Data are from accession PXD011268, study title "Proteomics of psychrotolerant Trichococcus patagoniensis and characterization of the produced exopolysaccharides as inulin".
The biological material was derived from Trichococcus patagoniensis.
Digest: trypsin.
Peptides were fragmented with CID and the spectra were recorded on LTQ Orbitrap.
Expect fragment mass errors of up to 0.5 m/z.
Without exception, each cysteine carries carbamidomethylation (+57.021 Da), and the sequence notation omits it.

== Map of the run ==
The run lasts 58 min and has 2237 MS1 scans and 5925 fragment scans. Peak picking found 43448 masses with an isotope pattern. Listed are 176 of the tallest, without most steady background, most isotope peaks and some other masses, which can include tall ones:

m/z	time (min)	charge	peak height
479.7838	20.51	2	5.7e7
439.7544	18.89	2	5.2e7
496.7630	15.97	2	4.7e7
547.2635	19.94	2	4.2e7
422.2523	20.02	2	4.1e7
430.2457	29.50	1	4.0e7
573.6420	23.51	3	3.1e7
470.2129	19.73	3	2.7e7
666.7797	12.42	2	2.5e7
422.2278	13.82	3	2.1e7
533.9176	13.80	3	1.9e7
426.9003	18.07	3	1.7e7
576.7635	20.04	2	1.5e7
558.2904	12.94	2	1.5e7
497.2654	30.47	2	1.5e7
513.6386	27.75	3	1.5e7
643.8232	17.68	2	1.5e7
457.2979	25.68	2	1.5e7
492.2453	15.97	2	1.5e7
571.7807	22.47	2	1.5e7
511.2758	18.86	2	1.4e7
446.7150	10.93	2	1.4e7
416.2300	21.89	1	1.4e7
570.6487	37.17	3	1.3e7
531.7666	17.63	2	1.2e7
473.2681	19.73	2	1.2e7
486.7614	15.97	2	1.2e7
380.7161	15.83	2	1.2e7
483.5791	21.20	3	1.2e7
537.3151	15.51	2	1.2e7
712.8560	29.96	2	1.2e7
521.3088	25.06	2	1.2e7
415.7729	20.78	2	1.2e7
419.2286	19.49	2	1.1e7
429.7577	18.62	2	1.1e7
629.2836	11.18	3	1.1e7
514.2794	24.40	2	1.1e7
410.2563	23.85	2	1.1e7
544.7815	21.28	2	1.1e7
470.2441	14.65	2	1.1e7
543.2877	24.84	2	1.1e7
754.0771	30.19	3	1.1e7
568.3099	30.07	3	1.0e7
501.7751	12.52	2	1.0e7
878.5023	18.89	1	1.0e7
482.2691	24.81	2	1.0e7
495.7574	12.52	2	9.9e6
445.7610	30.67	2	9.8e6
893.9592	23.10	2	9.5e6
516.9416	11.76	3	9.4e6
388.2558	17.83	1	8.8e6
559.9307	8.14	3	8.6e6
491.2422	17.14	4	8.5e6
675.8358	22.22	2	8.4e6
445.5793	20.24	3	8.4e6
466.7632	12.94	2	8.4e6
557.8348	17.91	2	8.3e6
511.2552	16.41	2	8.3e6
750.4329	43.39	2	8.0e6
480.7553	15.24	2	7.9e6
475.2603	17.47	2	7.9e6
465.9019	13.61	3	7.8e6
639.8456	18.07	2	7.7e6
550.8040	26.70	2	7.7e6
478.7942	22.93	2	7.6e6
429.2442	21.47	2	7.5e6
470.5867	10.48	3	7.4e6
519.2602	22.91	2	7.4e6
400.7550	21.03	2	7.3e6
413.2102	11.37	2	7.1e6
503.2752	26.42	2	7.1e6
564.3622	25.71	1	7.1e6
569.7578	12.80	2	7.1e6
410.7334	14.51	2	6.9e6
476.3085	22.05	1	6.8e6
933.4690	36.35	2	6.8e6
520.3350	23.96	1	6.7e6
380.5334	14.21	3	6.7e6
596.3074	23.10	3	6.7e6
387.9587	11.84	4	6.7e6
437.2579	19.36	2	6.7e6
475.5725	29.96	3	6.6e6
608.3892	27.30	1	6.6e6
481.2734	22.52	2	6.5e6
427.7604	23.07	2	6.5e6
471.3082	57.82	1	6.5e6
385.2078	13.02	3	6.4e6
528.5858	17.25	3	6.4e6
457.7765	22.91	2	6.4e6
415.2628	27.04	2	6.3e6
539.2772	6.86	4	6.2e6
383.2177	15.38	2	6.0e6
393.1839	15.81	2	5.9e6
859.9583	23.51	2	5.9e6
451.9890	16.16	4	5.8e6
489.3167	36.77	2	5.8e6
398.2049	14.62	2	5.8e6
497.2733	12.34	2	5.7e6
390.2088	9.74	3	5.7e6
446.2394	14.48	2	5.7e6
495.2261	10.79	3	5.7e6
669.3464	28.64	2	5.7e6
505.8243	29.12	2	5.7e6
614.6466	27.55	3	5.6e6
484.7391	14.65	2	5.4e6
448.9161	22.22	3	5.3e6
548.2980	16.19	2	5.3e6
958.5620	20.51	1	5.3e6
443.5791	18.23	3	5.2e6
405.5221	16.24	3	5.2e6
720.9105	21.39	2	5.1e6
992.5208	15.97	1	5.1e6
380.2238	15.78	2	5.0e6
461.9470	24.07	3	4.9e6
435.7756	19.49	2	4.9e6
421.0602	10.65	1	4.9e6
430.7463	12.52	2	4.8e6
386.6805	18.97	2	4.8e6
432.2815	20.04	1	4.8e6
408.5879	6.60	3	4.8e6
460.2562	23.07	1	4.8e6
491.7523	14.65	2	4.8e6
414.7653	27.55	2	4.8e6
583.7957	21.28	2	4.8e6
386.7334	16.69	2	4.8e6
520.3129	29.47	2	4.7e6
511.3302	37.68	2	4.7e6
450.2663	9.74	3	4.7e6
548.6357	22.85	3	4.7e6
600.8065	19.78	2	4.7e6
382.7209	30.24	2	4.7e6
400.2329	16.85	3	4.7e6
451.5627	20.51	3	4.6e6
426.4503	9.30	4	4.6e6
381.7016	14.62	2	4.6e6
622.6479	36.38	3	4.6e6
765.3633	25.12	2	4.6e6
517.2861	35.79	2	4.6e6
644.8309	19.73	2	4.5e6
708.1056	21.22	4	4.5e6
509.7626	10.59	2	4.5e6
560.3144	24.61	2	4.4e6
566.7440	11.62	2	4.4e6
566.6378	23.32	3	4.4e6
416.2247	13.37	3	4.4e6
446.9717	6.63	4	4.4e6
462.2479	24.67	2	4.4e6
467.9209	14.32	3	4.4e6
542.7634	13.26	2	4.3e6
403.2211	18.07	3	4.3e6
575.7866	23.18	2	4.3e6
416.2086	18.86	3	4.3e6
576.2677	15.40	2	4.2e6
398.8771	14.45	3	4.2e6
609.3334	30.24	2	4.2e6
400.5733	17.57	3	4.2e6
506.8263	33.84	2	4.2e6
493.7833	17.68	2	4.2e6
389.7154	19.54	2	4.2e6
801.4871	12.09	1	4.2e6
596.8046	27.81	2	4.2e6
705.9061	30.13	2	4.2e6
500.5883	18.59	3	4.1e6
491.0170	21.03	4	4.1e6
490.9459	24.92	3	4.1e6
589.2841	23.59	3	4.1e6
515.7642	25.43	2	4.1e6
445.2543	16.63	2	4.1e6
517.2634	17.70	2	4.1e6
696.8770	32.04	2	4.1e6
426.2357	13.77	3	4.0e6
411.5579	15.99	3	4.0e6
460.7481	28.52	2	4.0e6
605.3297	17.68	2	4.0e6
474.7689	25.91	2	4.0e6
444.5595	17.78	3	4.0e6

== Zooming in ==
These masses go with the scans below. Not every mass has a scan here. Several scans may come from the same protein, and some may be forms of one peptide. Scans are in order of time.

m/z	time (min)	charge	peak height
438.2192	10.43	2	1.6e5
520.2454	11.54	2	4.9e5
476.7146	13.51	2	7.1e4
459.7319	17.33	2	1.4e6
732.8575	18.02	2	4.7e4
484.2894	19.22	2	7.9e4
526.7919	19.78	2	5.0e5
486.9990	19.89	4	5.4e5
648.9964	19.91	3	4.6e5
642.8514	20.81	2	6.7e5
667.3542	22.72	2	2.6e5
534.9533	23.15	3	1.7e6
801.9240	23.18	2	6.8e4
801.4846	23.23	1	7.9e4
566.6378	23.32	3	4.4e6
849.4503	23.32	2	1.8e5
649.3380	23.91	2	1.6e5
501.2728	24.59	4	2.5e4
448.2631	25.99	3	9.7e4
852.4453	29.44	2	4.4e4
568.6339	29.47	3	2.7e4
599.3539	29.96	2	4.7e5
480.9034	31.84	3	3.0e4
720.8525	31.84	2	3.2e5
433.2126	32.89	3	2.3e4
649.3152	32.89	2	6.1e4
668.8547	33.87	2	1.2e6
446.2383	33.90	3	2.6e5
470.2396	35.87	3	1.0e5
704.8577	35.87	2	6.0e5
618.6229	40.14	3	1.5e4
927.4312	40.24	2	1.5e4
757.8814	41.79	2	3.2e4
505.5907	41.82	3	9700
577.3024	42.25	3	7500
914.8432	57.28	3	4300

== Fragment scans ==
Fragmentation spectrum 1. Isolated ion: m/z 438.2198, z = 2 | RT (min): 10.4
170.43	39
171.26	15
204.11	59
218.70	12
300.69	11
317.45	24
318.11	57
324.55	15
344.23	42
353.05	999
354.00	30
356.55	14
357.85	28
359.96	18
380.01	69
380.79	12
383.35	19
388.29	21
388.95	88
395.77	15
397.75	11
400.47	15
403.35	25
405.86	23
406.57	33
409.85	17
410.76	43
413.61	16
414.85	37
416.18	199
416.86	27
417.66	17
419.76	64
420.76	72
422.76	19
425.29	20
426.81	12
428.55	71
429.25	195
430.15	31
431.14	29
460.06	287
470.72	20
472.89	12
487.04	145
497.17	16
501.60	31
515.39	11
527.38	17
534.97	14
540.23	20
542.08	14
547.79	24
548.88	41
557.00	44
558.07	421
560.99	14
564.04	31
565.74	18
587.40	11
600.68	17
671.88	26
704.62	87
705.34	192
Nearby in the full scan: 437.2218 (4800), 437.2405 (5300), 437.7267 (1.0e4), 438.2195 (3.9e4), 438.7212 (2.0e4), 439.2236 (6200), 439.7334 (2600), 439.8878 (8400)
Best candidate: GLM(+15.99)AAPN(+0.98)GK
How sure: secure, 98%
Protein: DNA-directed RNA polymerase subunit beta' (rpoC, A0A2T5IJC0)
Peak annotations:
| m/z | ion |
|---|---|
| 204.11 | y2+ |
| 416.18 | y4+ |
| 487.04 | y5+ |
| 558.07 | y6+ |
| 705.34 | y7+ |
| 353.05 | y7++ |
| 318.11 | b3+ |
| 388.95 | b4+ |
| 460.06 | b5+ |
| 557.00 | b6+ |
| 429.25 | prec-H2O++ |

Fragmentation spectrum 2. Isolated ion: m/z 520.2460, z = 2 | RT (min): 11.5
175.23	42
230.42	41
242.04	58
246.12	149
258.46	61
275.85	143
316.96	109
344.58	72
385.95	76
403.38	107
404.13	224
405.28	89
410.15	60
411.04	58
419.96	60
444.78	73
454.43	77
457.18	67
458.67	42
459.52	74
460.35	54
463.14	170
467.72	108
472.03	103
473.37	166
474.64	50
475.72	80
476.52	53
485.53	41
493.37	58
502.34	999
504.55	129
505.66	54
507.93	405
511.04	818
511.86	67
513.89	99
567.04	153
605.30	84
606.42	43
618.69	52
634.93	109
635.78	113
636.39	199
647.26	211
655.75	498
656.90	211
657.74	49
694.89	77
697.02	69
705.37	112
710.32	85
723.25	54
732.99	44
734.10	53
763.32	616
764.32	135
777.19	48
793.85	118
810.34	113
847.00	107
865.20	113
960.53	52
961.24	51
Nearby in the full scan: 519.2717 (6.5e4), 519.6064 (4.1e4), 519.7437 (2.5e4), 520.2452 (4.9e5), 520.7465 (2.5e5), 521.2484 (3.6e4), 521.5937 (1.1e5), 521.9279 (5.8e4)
Best candidate: GGDSSYQVAR
How sure: secure, 99%
Protein: Type I restriction enzyme endonuclease subunit (C8U37_11129, A0A2T5IJC6)
Peak annotations:
| m/z | ion |
|---|---|
| 175.23 | y1+ |
| 246.12 | y2+ |
| 473.37 | y4+ |
| 636.39 | y5+ |
| 723.25 | y6+ |
| 810.34 | y7+ |
| 463.14 | y8++ |
| 316.96 | b4+ |
| 404.13 | b5+ |
| 567.04 | b6+ |
| 865.20 | b9+ |
| 705.37 | y6-H2O+ |
| 385.95 | b5-H2O+ |
| 777.19 | b8-NH3+ |
| 511.04 | prec-H2O++ |

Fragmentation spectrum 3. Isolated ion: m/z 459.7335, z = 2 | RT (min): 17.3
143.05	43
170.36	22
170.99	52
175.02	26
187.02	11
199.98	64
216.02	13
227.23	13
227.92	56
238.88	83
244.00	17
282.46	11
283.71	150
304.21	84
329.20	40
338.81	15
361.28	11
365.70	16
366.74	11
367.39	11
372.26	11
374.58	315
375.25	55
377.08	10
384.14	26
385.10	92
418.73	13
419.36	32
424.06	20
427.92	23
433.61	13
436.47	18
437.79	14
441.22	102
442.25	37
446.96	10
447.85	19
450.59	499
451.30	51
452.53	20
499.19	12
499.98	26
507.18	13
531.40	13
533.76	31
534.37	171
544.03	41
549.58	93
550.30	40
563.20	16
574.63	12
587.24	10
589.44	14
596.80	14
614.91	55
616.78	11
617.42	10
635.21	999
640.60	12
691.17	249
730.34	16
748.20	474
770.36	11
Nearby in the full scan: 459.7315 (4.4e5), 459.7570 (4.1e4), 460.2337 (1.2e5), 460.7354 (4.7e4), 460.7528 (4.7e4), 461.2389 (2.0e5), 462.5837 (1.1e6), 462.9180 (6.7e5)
Best candidate: GLITDDER
How sure: secure, 99%
Protein: DNA-directed RNA polymerase subunit beta' (rpoC, A0A2T5IJC0)
Peak annotations:
| m/z | ion |
|---|---|
| 175.02 | y1+ |
| 304.21 | y2+ |
| 534.37 | y4+ |
| 635.21 | y5+ |
| 748.20 | y6+ |
| 374.58 | y6++ |
| 170.99 | b2+ |
| 385.10 | b4+ |
| 499.98 | b5+ |
| 143.05 | a2+ |
| 450.59 | prec-H2O++ |

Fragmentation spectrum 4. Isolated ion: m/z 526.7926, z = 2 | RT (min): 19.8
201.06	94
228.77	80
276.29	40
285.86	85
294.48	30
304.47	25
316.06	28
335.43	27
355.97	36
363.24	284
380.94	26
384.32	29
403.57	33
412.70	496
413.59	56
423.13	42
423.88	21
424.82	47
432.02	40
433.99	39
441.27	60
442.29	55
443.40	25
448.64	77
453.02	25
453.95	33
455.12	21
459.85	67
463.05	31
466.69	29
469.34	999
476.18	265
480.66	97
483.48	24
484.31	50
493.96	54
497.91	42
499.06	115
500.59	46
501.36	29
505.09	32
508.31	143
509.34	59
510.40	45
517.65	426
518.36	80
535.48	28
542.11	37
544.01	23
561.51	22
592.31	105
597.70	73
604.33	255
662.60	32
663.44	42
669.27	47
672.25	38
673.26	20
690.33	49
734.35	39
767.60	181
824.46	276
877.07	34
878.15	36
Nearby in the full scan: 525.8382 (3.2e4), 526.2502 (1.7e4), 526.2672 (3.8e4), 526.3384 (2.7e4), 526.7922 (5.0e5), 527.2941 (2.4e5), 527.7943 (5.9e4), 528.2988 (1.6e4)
Best candidate: DLGYKISTR
How sure: secure, 99%
Protein: DNA-directed RNA polymerase subunit beta' (rpoC, A0A2T5IJC0)
Peak annotations:
| m/z | ion |
|---|---|
| 363.24 | y3+ |
| 476.18 | y4+ |
| 604.33 | y5+ |
| 767.60 | y6+ |
| 824.46 | y7+ |
| 412.70 | y7++ |
| 469.34 | y8++ |
| 285.86 | b3+ |
| 690.33 | b6+ |
| 672.25 | b6-H2O+ |
| 201.06 | a2+ |
| 517.65 | prec-H2O++ |

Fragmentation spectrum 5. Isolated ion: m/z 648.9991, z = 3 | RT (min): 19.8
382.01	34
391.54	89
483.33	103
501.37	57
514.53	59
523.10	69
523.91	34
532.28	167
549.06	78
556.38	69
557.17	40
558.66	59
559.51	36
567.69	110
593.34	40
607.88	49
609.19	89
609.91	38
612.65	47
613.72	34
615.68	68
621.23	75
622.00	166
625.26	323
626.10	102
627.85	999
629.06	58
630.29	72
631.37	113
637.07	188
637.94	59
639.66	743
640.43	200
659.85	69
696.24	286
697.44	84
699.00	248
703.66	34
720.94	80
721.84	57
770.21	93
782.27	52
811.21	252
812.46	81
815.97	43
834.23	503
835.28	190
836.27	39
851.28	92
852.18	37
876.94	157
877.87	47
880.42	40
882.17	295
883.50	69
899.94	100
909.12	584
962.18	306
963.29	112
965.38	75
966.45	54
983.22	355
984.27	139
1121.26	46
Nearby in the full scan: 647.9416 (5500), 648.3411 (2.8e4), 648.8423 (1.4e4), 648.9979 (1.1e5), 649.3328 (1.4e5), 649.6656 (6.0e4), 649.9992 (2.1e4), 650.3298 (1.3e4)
Best candidate: KGM(+15.99)TDTALKTADSGYLTR
How sure: secure, 99%
Protein: DNA-directed RNA polymerase subunit beta' (rpoC, A0A2T5IJC0)
Peak annotations:
| m/z | ion |
|---|---|
| 609.19 | y5+ |
| 696.24 | y6+ |
| 811.21 | y7+ |
| 882.17 | y8+ |
| 983.22 | y9+ |
| 556.38 | y10++ |
| 612.65 | y11++ |
| 699.00 | y13++ |
| 880.42 | y16++ |
| 909.12 | y17++ |
| 549.06 | b5+ |
| 834.23 | b8+ |
| 962.18 | b9+ |
| 532.28 | b10++ |
| 567.69 | b11++ |
| 625.26 | b12++ |
| 899.94 | y17-H2O++ |
| 876.94 | b17-H2O++ |
| 622.00 | a6+ |
| 770.21 | b15-NH3++ or b15-H2O++ |
| 963.29 | b9+ isotope |
| 984.27 | y9+ isotope |

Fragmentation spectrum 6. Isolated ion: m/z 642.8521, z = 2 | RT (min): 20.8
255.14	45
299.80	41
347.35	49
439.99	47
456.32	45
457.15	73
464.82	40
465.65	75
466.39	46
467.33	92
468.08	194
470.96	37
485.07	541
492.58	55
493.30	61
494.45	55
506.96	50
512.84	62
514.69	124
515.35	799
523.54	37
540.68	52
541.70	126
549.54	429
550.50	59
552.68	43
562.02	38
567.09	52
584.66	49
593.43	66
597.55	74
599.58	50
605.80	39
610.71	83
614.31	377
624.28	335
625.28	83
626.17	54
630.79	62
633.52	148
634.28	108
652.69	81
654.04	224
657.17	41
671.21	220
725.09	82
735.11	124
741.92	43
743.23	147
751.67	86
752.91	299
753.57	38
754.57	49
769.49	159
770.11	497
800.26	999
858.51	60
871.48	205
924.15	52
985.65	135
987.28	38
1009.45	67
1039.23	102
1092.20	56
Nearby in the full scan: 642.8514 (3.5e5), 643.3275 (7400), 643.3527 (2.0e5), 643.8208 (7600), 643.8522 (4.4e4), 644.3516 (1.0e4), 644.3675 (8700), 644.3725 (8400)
Best candidate: SVINAGEVPATAR
How sure: secure, 99%
Protein: DNA-directed RNA polymerase subunit beta' (rpoC, A0A2T5IJC0)
Peak annotations:
| m/z | ion |
|---|---|
| 515.35 | y5+ |
| 614.31 | y6+ |
| 743.23 | y7+ |
| 800.26 | y8+ |
| 871.48 | y9+ |
| 493.30 | y10++ |
| 549.54 | y11++ |
| 485.07 | b5+ |
| 671.21 | b7+ |
| 770.11 | b8+ |
| 1039.23 | b11+ |
| 468.08 | b5-NH3+ |
| 654.04 | b7-NH3+ |
| 457.15 | a5+ |
| 633.52 | prec-H2O++ |

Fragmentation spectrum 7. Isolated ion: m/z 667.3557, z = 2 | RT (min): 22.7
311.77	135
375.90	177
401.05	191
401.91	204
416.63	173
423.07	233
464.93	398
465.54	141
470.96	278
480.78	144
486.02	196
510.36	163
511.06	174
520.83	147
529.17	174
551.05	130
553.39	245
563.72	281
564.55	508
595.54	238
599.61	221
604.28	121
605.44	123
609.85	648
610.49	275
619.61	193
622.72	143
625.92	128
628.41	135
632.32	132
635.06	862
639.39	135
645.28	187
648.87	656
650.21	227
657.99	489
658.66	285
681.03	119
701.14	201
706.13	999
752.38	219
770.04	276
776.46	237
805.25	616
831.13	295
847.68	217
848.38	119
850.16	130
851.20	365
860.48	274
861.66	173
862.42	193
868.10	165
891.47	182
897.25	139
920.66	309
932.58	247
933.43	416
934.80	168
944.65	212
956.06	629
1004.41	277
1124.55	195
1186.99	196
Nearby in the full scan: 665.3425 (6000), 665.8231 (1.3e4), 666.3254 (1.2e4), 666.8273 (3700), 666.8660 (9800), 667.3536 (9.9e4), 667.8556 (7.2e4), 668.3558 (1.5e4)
Best candidate: ESIAQVAAVSSGSK
How sure: secure, 99%
Protein: Chaperonin GroEL (groEL, A0A2T5I8C0)
Peak annotations:
| m/z | ion |
|---|---|
| 464.93 | y5+ |
| 635.06 | y7+ |
| 706.13 | y8+ |
| 805.25 | y9+ |
| 933.43 | y10+ |
| 1004.41 | y11+ |
| 401.05 | b4+ |
| 529.17 | b5+ |
| 770.04 | b8+ |
| 956.06 | b10+ |
| 511.06 | b5-H2O+ |
| 681.03 | b7-H2O+ |
| 851.20 | b9-H2O+ |
| 657.99 | prec-H2O++ |

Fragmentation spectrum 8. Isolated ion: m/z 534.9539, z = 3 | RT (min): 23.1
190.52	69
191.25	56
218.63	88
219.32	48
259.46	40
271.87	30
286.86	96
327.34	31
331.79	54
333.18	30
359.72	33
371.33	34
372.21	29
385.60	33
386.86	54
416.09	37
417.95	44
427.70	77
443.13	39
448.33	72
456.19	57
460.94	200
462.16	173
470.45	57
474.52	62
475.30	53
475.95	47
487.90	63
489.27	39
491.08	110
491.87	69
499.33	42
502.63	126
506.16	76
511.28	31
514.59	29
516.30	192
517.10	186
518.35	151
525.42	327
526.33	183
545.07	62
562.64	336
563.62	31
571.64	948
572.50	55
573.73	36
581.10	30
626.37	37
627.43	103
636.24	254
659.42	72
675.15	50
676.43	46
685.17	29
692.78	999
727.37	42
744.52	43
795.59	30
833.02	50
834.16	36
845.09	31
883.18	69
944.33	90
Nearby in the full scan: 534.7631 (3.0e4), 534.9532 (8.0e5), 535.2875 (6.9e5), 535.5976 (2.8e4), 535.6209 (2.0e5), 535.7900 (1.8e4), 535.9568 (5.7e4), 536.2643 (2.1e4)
Best candidate: AFLEPTPEQVKESK
How sure: secure, 99%
Protein: Phosphoribosylformylglycinamidine synthase subunit PurL (purL, A0A2T5IIH5)
Peak annotations:
| m/z | ion |
|---|---|
| 491.08 | y4+ |
| 944.33 | y8+ |
| 571.64 | y10++ |
| 636.24 | y11++ |
| 692.78 | y12++ |
| 460.94 | b4+ |
| 562.64 | y10-H2O++ |
| 627.43 | y11-H2O++ |

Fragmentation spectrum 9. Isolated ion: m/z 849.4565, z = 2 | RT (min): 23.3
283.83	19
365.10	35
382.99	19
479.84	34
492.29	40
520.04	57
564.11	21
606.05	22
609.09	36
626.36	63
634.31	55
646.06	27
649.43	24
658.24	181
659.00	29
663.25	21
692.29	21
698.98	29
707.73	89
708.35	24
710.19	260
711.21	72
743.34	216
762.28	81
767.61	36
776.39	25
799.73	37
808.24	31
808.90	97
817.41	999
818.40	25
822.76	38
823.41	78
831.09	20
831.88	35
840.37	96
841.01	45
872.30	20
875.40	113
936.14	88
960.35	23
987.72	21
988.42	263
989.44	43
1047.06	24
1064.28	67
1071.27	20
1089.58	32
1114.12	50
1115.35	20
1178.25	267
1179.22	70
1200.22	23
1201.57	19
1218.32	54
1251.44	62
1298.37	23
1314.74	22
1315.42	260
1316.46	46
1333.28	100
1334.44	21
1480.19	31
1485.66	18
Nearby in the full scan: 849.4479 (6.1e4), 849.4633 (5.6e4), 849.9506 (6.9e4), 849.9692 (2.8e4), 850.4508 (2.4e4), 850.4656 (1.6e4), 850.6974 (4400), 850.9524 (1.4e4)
Best candidate: VLAVHNQLITEDM(+15.99)AK
How sure: secure, 99%
Protein: DNA-directed RNA polymerase subunit beta' (rpoC, A0A2T5IJC0)
Peak annotations:
| m/z | ion |
|---|---|
| 479.84 | y4+ |
| 609.09 | y5+ |
| 710.19 | y6+ |
| 936.14 | y8+ |
| 1064.28 | y9+ |
| 1178.25 | y10+ |
| 1315.42 | y11+ |
| 658.24 | y11++ |
| 707.73 | y12++ |
| 743.34 | y13++ |
| 799.73 | y14++ |
| 382.99 | b4+ |
| 520.04 | b5+ |
| 634.31 | b6+ |
| 762.28 | b7+ |
| 875.40 | b8+ |
| 988.42 | b9+ |
| 1089.58 | b10+ |
| 1218.32 | b11+ |
| 1333.28 | b12+ |
| 1298.37 | y11-NH3+ |
| 1201.57 | b11-NH3+ |
| 606.05 | a6+ |
| 960.35 | a9+ |
| 840.37 | prec-H2O++ |
| 711.21 | y6+ isotope |
| 989.44 | b9+ isotope |
| 1179.22 | y10+ isotope |
| 1334.44 | b12+ isotope |

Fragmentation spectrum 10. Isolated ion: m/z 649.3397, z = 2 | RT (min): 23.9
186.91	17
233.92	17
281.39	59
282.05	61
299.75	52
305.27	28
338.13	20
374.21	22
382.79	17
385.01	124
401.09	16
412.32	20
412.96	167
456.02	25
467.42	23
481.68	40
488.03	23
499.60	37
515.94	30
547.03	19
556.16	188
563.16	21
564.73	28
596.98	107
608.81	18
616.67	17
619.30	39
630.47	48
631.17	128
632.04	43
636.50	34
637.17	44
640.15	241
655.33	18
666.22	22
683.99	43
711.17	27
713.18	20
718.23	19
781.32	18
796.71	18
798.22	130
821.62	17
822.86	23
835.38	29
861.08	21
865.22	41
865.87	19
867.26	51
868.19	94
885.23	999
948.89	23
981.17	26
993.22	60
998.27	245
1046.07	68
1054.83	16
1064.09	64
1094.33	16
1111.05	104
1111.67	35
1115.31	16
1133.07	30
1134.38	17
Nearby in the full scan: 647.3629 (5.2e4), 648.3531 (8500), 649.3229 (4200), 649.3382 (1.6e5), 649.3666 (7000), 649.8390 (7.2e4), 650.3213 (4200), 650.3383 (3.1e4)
Best candidate: VSLISNSYEASK
How sure: secure, 99%
Protein: Type I restriction enzyme endonuclease subunit (C8U37_11129, A0A2T5IJC6)
Peak annotations:
| m/z | ion |
|---|---|
| 596.98 | y5+ |
| 798.22 | y7+ |
| 885.23 | y8+ |
| 998.27 | y9+ |
| 499.60 | y9++ |
| 556.16 | y10++ |
| 299.75 | b3+ |
| 412.96 | b4+ |
| 993.22 | b9+ |
| 1064.09 | b10+ |
| 868.19 | y8-NH3+ |
| 981.17 | y9-NH3+ |
| 282.05 | b3-H2O+ |
| 385.01 | a4+ |
| 640.15 | prec-H2O++ |

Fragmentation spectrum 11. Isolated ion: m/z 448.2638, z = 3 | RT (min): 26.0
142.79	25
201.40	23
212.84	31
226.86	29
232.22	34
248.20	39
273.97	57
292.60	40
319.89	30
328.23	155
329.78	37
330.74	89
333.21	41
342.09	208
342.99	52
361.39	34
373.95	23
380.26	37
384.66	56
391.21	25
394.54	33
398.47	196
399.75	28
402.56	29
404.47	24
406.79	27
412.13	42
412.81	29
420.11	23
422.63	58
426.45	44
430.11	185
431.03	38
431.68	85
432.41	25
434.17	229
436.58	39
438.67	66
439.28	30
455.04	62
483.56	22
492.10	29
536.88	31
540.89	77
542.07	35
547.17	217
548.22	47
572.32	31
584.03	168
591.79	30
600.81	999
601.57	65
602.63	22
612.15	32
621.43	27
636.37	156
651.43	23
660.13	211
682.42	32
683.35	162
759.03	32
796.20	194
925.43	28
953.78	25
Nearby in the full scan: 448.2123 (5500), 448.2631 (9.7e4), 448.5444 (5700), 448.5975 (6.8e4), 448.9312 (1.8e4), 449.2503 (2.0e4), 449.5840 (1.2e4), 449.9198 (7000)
Best candidate: AAGDRIVLIGETK
How sure: secure, 99%
Protein: Phosphoribosylformylglycinamidine synthase subunit PurL (purL, A0A2T5IIH5)
Peak annotations:
| m/z | ion |
|---|---|
| 434.17 | y4+ |
| 547.17 | y5+ |
| 660.13 | y6+ |
| 330.74 | y6++ |
| 380.26 | y7++ |
| 436.58 | y8++ |
| 572.32 | y10++ |
| 600.81 | y11++ |
| 636.37 | y12++ |
| 142.79 | b2+ |
| 584.03 | b6+ |
| 292.60 | b6++ |
| 683.35 | b7+ |
| 342.09 | b7++ |
| 796.20 | b8+ |
| 398.47 | b8++ |

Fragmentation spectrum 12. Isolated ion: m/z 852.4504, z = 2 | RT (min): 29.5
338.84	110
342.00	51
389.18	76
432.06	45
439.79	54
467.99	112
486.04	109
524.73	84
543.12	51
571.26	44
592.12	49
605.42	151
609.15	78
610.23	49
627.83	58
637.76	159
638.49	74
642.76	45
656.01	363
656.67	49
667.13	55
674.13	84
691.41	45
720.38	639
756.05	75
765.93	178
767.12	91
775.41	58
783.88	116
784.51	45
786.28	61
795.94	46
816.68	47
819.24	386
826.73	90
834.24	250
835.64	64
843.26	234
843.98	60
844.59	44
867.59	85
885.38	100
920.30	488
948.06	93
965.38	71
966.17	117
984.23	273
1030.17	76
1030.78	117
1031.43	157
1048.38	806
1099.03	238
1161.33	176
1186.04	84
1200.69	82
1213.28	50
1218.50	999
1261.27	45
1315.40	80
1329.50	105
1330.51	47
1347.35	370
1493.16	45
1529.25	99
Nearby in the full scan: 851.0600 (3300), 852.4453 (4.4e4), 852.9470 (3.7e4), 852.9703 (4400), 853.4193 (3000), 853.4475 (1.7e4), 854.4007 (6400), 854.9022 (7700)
Best candidate: LGSVEGIQTVDSETLR
How sure: secure, 99%
Protein: Type I restriction enzyme endonuclease subunit (C8U37_11129, A0A2T5IJC6)
Peak annotations:
| m/z | ion |
|---|---|
| 389.18 | y3+ |
| 605.42 | y5+ |
| 720.38 | y6+ |
| 819.24 | y7+ |
| 920.30 | y8+ |
| 1048.38 | y9+ |
| 524.73 | y9++ |
| 1161.33 | y10+ |
| 1218.50 | y11+ |
| 1347.35 | y12+ |
| 674.13 | y12++ |
| 795.94 | y15++ |
| 486.04 | b5+ |
| 543.12 | b6+ |
| 656.01 | b7+ |
| 885.38 | b9+ |
| 984.23 | b10+ |
| 1315.40 | b13+ |
| 1031.43 | y9-NH3+ |
| 1329.50 | y12-H2O+ |
| 467.99 | b5-H2O+ |
| 966.17 | b10-H2O+ |
| 843.26 | prec-H2O++ |

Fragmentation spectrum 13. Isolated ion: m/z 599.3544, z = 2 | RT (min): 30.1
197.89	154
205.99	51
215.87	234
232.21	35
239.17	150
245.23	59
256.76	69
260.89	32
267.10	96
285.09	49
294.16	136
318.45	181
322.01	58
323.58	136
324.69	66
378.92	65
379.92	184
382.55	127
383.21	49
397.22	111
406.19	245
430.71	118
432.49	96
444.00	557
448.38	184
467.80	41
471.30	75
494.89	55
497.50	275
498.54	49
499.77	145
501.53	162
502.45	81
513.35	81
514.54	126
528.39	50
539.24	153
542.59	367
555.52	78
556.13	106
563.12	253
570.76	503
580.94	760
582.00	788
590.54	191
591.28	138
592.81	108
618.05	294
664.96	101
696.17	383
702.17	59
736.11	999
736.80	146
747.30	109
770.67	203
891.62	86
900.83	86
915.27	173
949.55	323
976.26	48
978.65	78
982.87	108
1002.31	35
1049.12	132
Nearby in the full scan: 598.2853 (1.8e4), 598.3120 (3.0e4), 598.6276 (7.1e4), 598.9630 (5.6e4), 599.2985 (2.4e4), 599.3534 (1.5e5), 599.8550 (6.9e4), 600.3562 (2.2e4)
Best candidate: no confident match

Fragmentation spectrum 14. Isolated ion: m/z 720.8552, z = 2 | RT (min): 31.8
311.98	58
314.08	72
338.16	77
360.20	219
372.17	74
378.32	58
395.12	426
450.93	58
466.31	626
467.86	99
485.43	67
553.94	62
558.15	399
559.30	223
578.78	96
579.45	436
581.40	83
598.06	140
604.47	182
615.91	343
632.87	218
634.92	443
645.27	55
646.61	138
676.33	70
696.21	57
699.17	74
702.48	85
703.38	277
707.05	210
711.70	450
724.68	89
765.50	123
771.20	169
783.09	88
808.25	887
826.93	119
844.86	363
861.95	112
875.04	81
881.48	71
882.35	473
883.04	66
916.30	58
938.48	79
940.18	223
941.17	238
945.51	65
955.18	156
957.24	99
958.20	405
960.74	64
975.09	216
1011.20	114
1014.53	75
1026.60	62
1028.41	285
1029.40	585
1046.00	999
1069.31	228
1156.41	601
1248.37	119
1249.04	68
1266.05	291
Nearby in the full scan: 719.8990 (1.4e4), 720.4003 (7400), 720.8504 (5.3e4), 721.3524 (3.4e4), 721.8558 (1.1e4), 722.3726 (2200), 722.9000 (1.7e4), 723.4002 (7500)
Best candidate: GNISNFTQLAGM(+31.99)R
How sure: probable, 85%
Protein: DNA-directed RNA polymerase subunit beta' (rpoC, A0A2T5IJC0)
Peak annotations:
| m/z | ion |
|---|---|
| 338.16 | y2+ |
| 395.12 | y3+ |
| 466.31 | y4+ |
| 579.45 | y5+ |
| 707.05 | y6+ |
| 808.25 | y7+ |
| 955.18 | y8+ |
| 1069.31 | y9+ |
| 1156.41 | y10+ |
| 578.78 | y10++ |
| 372.17 | b4+ |
| 938.48 | y8-NH3+ |
| 957.24 | b9-H2O+ |
| 1028.41 | b10-H2O+ |
| 1029.40 | b10-NH3+ |
| 1248.37 | b12-H2O+ |
| 711.70 | prec-H2O++ |

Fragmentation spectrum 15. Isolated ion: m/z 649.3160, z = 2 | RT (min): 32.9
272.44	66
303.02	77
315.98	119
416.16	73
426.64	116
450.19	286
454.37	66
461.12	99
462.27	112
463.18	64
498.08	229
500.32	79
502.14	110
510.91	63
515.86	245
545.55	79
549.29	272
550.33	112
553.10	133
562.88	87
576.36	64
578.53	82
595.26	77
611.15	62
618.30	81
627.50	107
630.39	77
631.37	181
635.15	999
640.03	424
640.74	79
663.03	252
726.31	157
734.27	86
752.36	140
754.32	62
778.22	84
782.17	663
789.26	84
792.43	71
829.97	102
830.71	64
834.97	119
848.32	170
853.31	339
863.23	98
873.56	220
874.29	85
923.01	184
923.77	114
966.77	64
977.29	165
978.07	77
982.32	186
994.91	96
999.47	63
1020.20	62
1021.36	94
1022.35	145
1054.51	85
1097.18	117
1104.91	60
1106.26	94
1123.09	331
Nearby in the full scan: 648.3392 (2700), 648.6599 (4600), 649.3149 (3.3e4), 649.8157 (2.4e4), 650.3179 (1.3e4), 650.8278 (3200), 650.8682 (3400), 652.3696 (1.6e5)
Best candidate: SLDEAFGQFQR
How sure: secure, 99%
Protein: Type I restriction enzyme endonuclease subunit (C8U37_11129, A0A2T5IJC6)
Peak annotations:
| m/z | ion |
|---|---|
| 303.02 | y2+ |
| 450.19 | y3+ |
| 635.15 | y5+ |
| 782.17 | y6+ |
| 853.31 | y7+ |
| 982.32 | y8+ |
| 1097.18 | y9+ |
| 549.29 | y9++ |
| 315.98 | b3+ |
| 663.03 | b6+ |
| 848.32 | b8+ |
| 1123.09 | b10+ |
| 498.08 | b5-H2O+ |
| 977.29 | b9-H2O+ |
| 1106.26 | b10-NH3+ |
| 640.03 | prec-H2O++ |

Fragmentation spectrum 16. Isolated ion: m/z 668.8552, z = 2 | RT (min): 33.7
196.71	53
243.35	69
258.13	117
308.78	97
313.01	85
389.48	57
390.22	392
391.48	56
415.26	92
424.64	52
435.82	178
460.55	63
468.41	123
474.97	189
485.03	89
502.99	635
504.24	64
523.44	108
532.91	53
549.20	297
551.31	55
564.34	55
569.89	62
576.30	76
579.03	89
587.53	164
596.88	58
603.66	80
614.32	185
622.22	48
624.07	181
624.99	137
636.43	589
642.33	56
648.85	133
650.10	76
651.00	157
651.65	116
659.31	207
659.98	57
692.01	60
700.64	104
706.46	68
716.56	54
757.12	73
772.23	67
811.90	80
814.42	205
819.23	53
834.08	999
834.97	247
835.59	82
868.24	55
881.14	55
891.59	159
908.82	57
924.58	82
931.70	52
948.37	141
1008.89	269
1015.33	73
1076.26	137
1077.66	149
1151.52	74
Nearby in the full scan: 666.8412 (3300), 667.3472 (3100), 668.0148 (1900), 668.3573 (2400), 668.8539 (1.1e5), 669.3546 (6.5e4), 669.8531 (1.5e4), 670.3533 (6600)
Best candidate: IM(+15.99)ELPITSNFR
How sure: secure, 98%
Protein: DNA-directed RNA polymerase subunit beta' (rpoC, A0A2T5IJC0)
Peak annotations:
| m/z | ion |
|---|---|
| 435.82 | y3+ |
| 624.07 | y5+ |
| 834.08 | y7+ |
| 1076.26 | y9+ |
| 390.22 | b3+ |
| 502.99 | b4+ |
| 814.42 | b7+ |
| 1015.33 | b9+ |
| 485.03 | b4-H2O+ |
| 474.97 | a4+ |
| 834.97 | y7+ isotope |

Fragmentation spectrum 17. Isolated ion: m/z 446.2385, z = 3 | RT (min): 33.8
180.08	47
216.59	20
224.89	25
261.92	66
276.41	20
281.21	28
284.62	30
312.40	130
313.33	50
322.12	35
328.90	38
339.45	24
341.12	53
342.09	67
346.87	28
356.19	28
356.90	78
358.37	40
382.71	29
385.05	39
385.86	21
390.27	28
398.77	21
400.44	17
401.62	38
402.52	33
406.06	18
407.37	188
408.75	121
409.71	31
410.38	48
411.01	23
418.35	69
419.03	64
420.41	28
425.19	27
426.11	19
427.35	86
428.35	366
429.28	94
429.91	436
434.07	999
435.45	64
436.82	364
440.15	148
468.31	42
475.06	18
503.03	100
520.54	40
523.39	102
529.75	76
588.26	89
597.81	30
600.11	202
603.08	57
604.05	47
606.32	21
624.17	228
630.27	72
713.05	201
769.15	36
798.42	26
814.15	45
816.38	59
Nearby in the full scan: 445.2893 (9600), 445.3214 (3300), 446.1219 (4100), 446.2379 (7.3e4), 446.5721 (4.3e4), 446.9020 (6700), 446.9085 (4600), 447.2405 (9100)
Same neutral mass as scan 16, at another charge and at about the same time. Recurring here: scan 16's b4+, b7+ and y5+.
Best candidate: IM(+15.99)ELPITSNFR
How sure: probable, 85%
Protein: DNA-directed RNA polymerase subunit beta' (rpoC, A0A2T5IJC0)
Peak annotations:
| m/z | ion |
|---|---|
| 322.12 | y2+ |
| 523.39 | y4+ |
| 624.17 | y5+ |
| 312.40 | y5++ |
| 503.03 | b4+ |
| 600.11 | b5+ |
| 713.05 | b6+ |
| 814.15 | b7+ |
| 407.37 | b7++ |
| 408.75 | y7-H2O++ |
| 440.15 | prec-H2O+++ |

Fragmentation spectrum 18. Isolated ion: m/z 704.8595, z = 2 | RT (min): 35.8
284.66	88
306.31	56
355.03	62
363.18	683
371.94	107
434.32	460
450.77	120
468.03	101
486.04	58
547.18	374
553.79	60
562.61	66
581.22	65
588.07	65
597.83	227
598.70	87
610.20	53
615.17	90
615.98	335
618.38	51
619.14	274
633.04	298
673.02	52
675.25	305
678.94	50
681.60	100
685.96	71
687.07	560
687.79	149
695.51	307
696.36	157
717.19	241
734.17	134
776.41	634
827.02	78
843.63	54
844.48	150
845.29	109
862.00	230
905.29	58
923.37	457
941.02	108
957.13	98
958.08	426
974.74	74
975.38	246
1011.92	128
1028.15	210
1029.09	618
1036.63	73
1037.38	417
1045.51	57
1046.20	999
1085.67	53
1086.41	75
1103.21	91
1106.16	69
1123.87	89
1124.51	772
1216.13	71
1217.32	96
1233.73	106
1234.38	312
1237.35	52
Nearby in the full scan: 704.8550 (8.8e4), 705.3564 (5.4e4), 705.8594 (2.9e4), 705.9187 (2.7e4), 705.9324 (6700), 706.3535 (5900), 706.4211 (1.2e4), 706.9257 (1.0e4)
Against scan 14, this peptide measures about 31.99 Da lighter. Recurring here: that scan's b4+. Moved by the same mass: scan 14's y3+ to 363.18, y4+ to 434.32, y5+ to 547.18, y6+ to 675.25, y7+ to 776.41.
Best candidate: GNISNFTQLAGMR
How sure: secure, 99%
Protein: DNA-directed RNA polymerase subunit beta' (rpoC, A0A2T5IJC0)
Peak annotations:
| m/z | ion |
|---|---|
| 363.18 | y3+ |
| 434.32 | y4+ |
| 547.18 | y5+ |
| 675.25 | y6+ |
| 776.41 | y7+ |
| 923.37 | y8+ |
| 1037.38 | y9+ |
| 1124.51 | y10+ |
| 562.61 | y10++ |
| 1237.35 | y11+ |
| 619.14 | y11++ |
| 371.94 | b4+ |
| 486.04 | b5+ |
| 633.04 | b6+ |
| 734.17 | b7+ |
| 975.38 | b9+ |
| 1046.20 | b10+ |
| 1103.21 | b11+ |
| 1234.38 | b12+ |
| 905.29 | y8-H2O+ |
| 553.79 | y10-H2O++ |
| 355.03 | b4-NH3+ |
| 468.03 | b5-H2O+ |
| 615.17 | b6-H2O+ |
| 717.19 | b7-NH3+ |
| 1086.41 | b11-NH3+ |
| 1217.32 | b12-NH3+ |
| 695.51 | prec-H2O++ |

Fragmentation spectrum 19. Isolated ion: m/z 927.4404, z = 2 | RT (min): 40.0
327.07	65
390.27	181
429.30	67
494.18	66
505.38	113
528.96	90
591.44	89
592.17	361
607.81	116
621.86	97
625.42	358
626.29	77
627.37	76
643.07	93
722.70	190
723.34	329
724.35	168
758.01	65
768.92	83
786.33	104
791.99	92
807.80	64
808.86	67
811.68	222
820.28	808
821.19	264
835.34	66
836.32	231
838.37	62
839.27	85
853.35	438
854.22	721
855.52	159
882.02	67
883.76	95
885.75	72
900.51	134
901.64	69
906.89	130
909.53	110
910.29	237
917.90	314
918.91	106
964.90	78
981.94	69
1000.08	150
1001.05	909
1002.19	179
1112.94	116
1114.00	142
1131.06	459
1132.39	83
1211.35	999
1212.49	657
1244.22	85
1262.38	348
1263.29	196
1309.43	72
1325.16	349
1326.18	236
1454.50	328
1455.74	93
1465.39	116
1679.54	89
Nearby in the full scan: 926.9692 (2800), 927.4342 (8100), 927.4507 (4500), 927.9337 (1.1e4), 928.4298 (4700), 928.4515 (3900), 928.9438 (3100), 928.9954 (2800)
Best candidate: TLGQENPIFMMSDSGAR
How sure: secure, 99%
Protein: DNA-directed RNA polymerase subunit beta' (rpoC, A0A2T5IJC0)
Peak annotations:
| m/z | ion |
|---|---|
| 390.27 | y4+ |
| 592.17 | y6+ |
| 723.34 | y7+ |
| 854.22 | y8+ |
| 1001.05 | y9+ |
| 1211.35 | y11+ |
| 1325.16 | y12+ |
| 1454.50 | y13+ |
| 791.99 | y14++ |
| 820.28 | y15++ |
| 528.96 | b5+ |
| 643.07 | b6+ |
| 853.35 | b8+ |
| 1262.38 | b11+ |
| 1679.54 | b16+ |
| 835.34 | b8-H2O+ |
| 836.32 | b8-NH3+ |
| 724.35 | y7+ isotope |
| 1002.19 | y9+ isotope |
| 1212.49 | y11+ isotope |
| 1263.29 | b11+ isotope |
| 1326.18 | y12+ isotope |

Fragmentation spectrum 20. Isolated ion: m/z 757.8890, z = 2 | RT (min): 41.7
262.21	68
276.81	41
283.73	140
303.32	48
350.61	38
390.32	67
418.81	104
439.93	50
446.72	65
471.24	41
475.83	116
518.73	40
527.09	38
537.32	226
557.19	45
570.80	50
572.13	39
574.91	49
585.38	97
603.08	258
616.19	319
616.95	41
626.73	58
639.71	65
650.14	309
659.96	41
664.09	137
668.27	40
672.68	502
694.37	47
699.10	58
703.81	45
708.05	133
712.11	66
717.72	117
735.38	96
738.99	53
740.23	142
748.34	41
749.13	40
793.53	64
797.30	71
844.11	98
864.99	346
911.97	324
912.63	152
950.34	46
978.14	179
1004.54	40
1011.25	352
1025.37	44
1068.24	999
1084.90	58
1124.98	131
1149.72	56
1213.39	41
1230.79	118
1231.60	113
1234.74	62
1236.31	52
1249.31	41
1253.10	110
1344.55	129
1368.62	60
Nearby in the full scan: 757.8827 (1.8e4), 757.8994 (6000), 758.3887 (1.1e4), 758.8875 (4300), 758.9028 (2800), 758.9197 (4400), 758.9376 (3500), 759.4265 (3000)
Best candidate: VALYGVDFLM(+15.99)QDK
How sure: secure, 99%
Protein: Formate acetyltransferase (C8U37_10827, A0A2T5IKY9)
Peak annotations:
| m/z | ion |
|---|---|
| 650.14 | y5+ |
| 797.30 | y6+ |
| 911.97 | y7+ |
| 1011.25 | y8+ |
| 1068.24 | y9+ |
| 616.19 | y10++ |
| 1344.55 | y11+ |
| 672.68 | y11++ |
| 708.05 | y12++ |
| 283.73 | b3+ |
| 603.08 | b6+ |
| 864.99 | b8+ |
| 978.14 | b9+ |
| 1368.62 | b12+ |
| 1213.39 | y10-H2O+ |
| 1236.31 | b11-NH3+ |
| 950.34 | a9+ |

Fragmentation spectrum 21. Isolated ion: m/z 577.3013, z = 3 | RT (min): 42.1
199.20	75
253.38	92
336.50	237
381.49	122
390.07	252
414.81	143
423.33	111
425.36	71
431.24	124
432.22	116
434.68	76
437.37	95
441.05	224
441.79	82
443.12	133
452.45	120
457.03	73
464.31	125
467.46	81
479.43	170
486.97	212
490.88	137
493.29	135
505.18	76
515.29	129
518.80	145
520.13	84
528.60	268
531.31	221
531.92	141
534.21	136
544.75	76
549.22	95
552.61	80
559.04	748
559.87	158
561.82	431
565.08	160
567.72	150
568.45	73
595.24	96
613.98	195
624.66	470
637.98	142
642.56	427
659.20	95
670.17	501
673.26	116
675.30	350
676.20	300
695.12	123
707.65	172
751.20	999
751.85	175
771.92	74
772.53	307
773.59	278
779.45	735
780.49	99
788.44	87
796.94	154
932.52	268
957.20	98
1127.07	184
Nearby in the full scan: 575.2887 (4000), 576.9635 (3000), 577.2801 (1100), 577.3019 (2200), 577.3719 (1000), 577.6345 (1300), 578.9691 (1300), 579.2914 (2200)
Best candidate: GNPLVNAMCVGLIDQK isolated at M+1
How sure: secure, 99%
Protein: Phosphoribosylformylglycinamidine synthase subunit PurL (purL, A0A2T5IIH5)
Peak annotations:
| m/z | ion |
|---|---|
| 673.26 | y6+ |
| 772.53 | y7+ |
| 932.52 | y8+ |
| 567.72 | y10++ |
| 624.66 | y11++ |
| 779.45 | y14++ |
| 595.24 | b6+ |
| 479.43 | b9++ |
| 613.98 | b12++ |
| 670.17 | b13++ |
| 559.04 | y10-H2O++ |
| 464.31 | b5-NH3+ |

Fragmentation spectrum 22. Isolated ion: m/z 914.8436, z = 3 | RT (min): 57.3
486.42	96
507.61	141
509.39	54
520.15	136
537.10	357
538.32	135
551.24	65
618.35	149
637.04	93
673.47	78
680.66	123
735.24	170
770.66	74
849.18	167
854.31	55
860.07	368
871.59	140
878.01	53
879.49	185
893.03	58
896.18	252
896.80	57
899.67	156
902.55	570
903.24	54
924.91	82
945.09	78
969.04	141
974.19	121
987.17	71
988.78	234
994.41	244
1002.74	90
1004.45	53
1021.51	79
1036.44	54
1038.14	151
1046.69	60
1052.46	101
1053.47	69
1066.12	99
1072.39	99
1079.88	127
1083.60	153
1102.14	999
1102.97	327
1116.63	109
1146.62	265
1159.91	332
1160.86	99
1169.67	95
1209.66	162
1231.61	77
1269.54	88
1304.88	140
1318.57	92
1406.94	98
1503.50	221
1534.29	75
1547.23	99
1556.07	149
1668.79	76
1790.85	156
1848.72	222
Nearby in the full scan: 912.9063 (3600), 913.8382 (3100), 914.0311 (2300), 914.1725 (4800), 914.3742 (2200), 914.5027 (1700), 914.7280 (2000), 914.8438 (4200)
Best candidate: unknown

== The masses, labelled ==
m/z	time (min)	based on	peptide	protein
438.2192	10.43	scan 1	GLM(+15.99)AAPN(+0.98)GK	rpoC
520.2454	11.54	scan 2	GGDSSYQVAR	Type I restriction enzyme endonuclease subunit (A0A2T5IJC6)
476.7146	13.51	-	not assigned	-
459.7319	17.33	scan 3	GLITDDER	rpoC
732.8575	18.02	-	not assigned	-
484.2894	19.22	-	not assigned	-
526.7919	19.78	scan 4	DLGYKISTR	rpoC
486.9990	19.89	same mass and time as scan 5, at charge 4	KGM(+15.99)TDTALKTADSGYLTR	rpoC
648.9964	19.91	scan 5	KGM(+15.99)TDTALKTADSGYLTR	rpoC
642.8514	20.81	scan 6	SVINAGEVPATAR	rpoC
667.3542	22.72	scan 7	ESIAQVAAVSSGSK	groEL
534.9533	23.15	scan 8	AFLEPTPEQVKESK	purL
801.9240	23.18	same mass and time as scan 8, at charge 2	AFLEPTPEQVKESK	purL
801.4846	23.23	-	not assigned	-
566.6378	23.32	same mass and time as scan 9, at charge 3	VLAVHNQLITEDM(+15.99)AK	rpoC
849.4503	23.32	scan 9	VLAVHNQLITEDM(+15.99)AK	rpoC
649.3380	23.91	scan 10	VSLISNSYEASK	Type I restriction enzyme endonuclease subunit (A0A2T5IJC6)
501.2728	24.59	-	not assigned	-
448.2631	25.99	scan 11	AAGDRIVLIGETK	purL
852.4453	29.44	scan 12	LGSVEGIQTVDSETLR	Type I restriction enzyme endonuclease subunit (A0A2T5IJC6)
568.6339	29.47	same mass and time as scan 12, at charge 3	LGSVEGIQTVDSETLR	Type I restriction enzyme endonuclease subunit (A0A2T5IJC6)
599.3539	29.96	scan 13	not assigned	-
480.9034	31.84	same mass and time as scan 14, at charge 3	GNISNFTQLAGM(+31.99)R	rpoC
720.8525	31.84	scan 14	GNISNFTQLAGM(+31.99)R	rpoC
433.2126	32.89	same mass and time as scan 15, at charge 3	SLDEAFGQFQR	Type I restriction enzyme endonuclease subunit (A0A2T5IJC6)
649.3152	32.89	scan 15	SLDEAFGQFQR	Type I restriction enzyme endonuclease subunit (A0A2T5IJC6)
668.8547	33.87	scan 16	IM(+15.99)ELPITSNFR	rpoC
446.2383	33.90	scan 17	IM(+15.99)ELPITSNFR	rpoC
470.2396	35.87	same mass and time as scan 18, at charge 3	GNISNFTQLAGMR	rpoC
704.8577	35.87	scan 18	GNISNFTQLAGMR	rpoC
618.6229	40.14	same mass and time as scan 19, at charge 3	TLGQENPIFMMSDSGAR	rpoC
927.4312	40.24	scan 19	TLGQENPIFMMSDSGAR	rpoC
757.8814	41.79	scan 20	VALYGVDFLM(+15.99)QDK	Formate acetyltransferase (A0A2T5IKY9)
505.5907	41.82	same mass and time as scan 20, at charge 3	VALYGVDFLM(+15.99)QDK	Formate acetyltransferase (A0A2T5IKY9)
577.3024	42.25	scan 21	GNPLVNAMCVGLIDQK isolated at M+1	purL
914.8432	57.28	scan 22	not assigned	-

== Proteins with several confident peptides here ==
- Scans 1, 3, 4, 5, 6, 9, 14, 16, 17, 18 and 19: 9 peptides of DNA-directed RNA polymerase subunit beta' (rpoC, A0A2T5IJC0). These scans cover residues 645-653, 690-697, 719-768, 785-802, 860-874 and 1106-1118 of its 1214 residues.
- Scans 2, 10, 12 and 15: 4 peptides of Type I restriction enzyme endonuclease subunit (C8U37_11129, A0A2T5IJC6). These scans cover residues 77-88, 127-136, 168-178 and 881-896 of its 1027 residues.
- Scans 8, 11 and 21: 3 peptides of Phosphoribosylformylglycinamidine synthase subunit PurL (purL, A0A2T5IIH5). These scans cover residues 2-15, 182-197 and 577-589 of its 742 residues.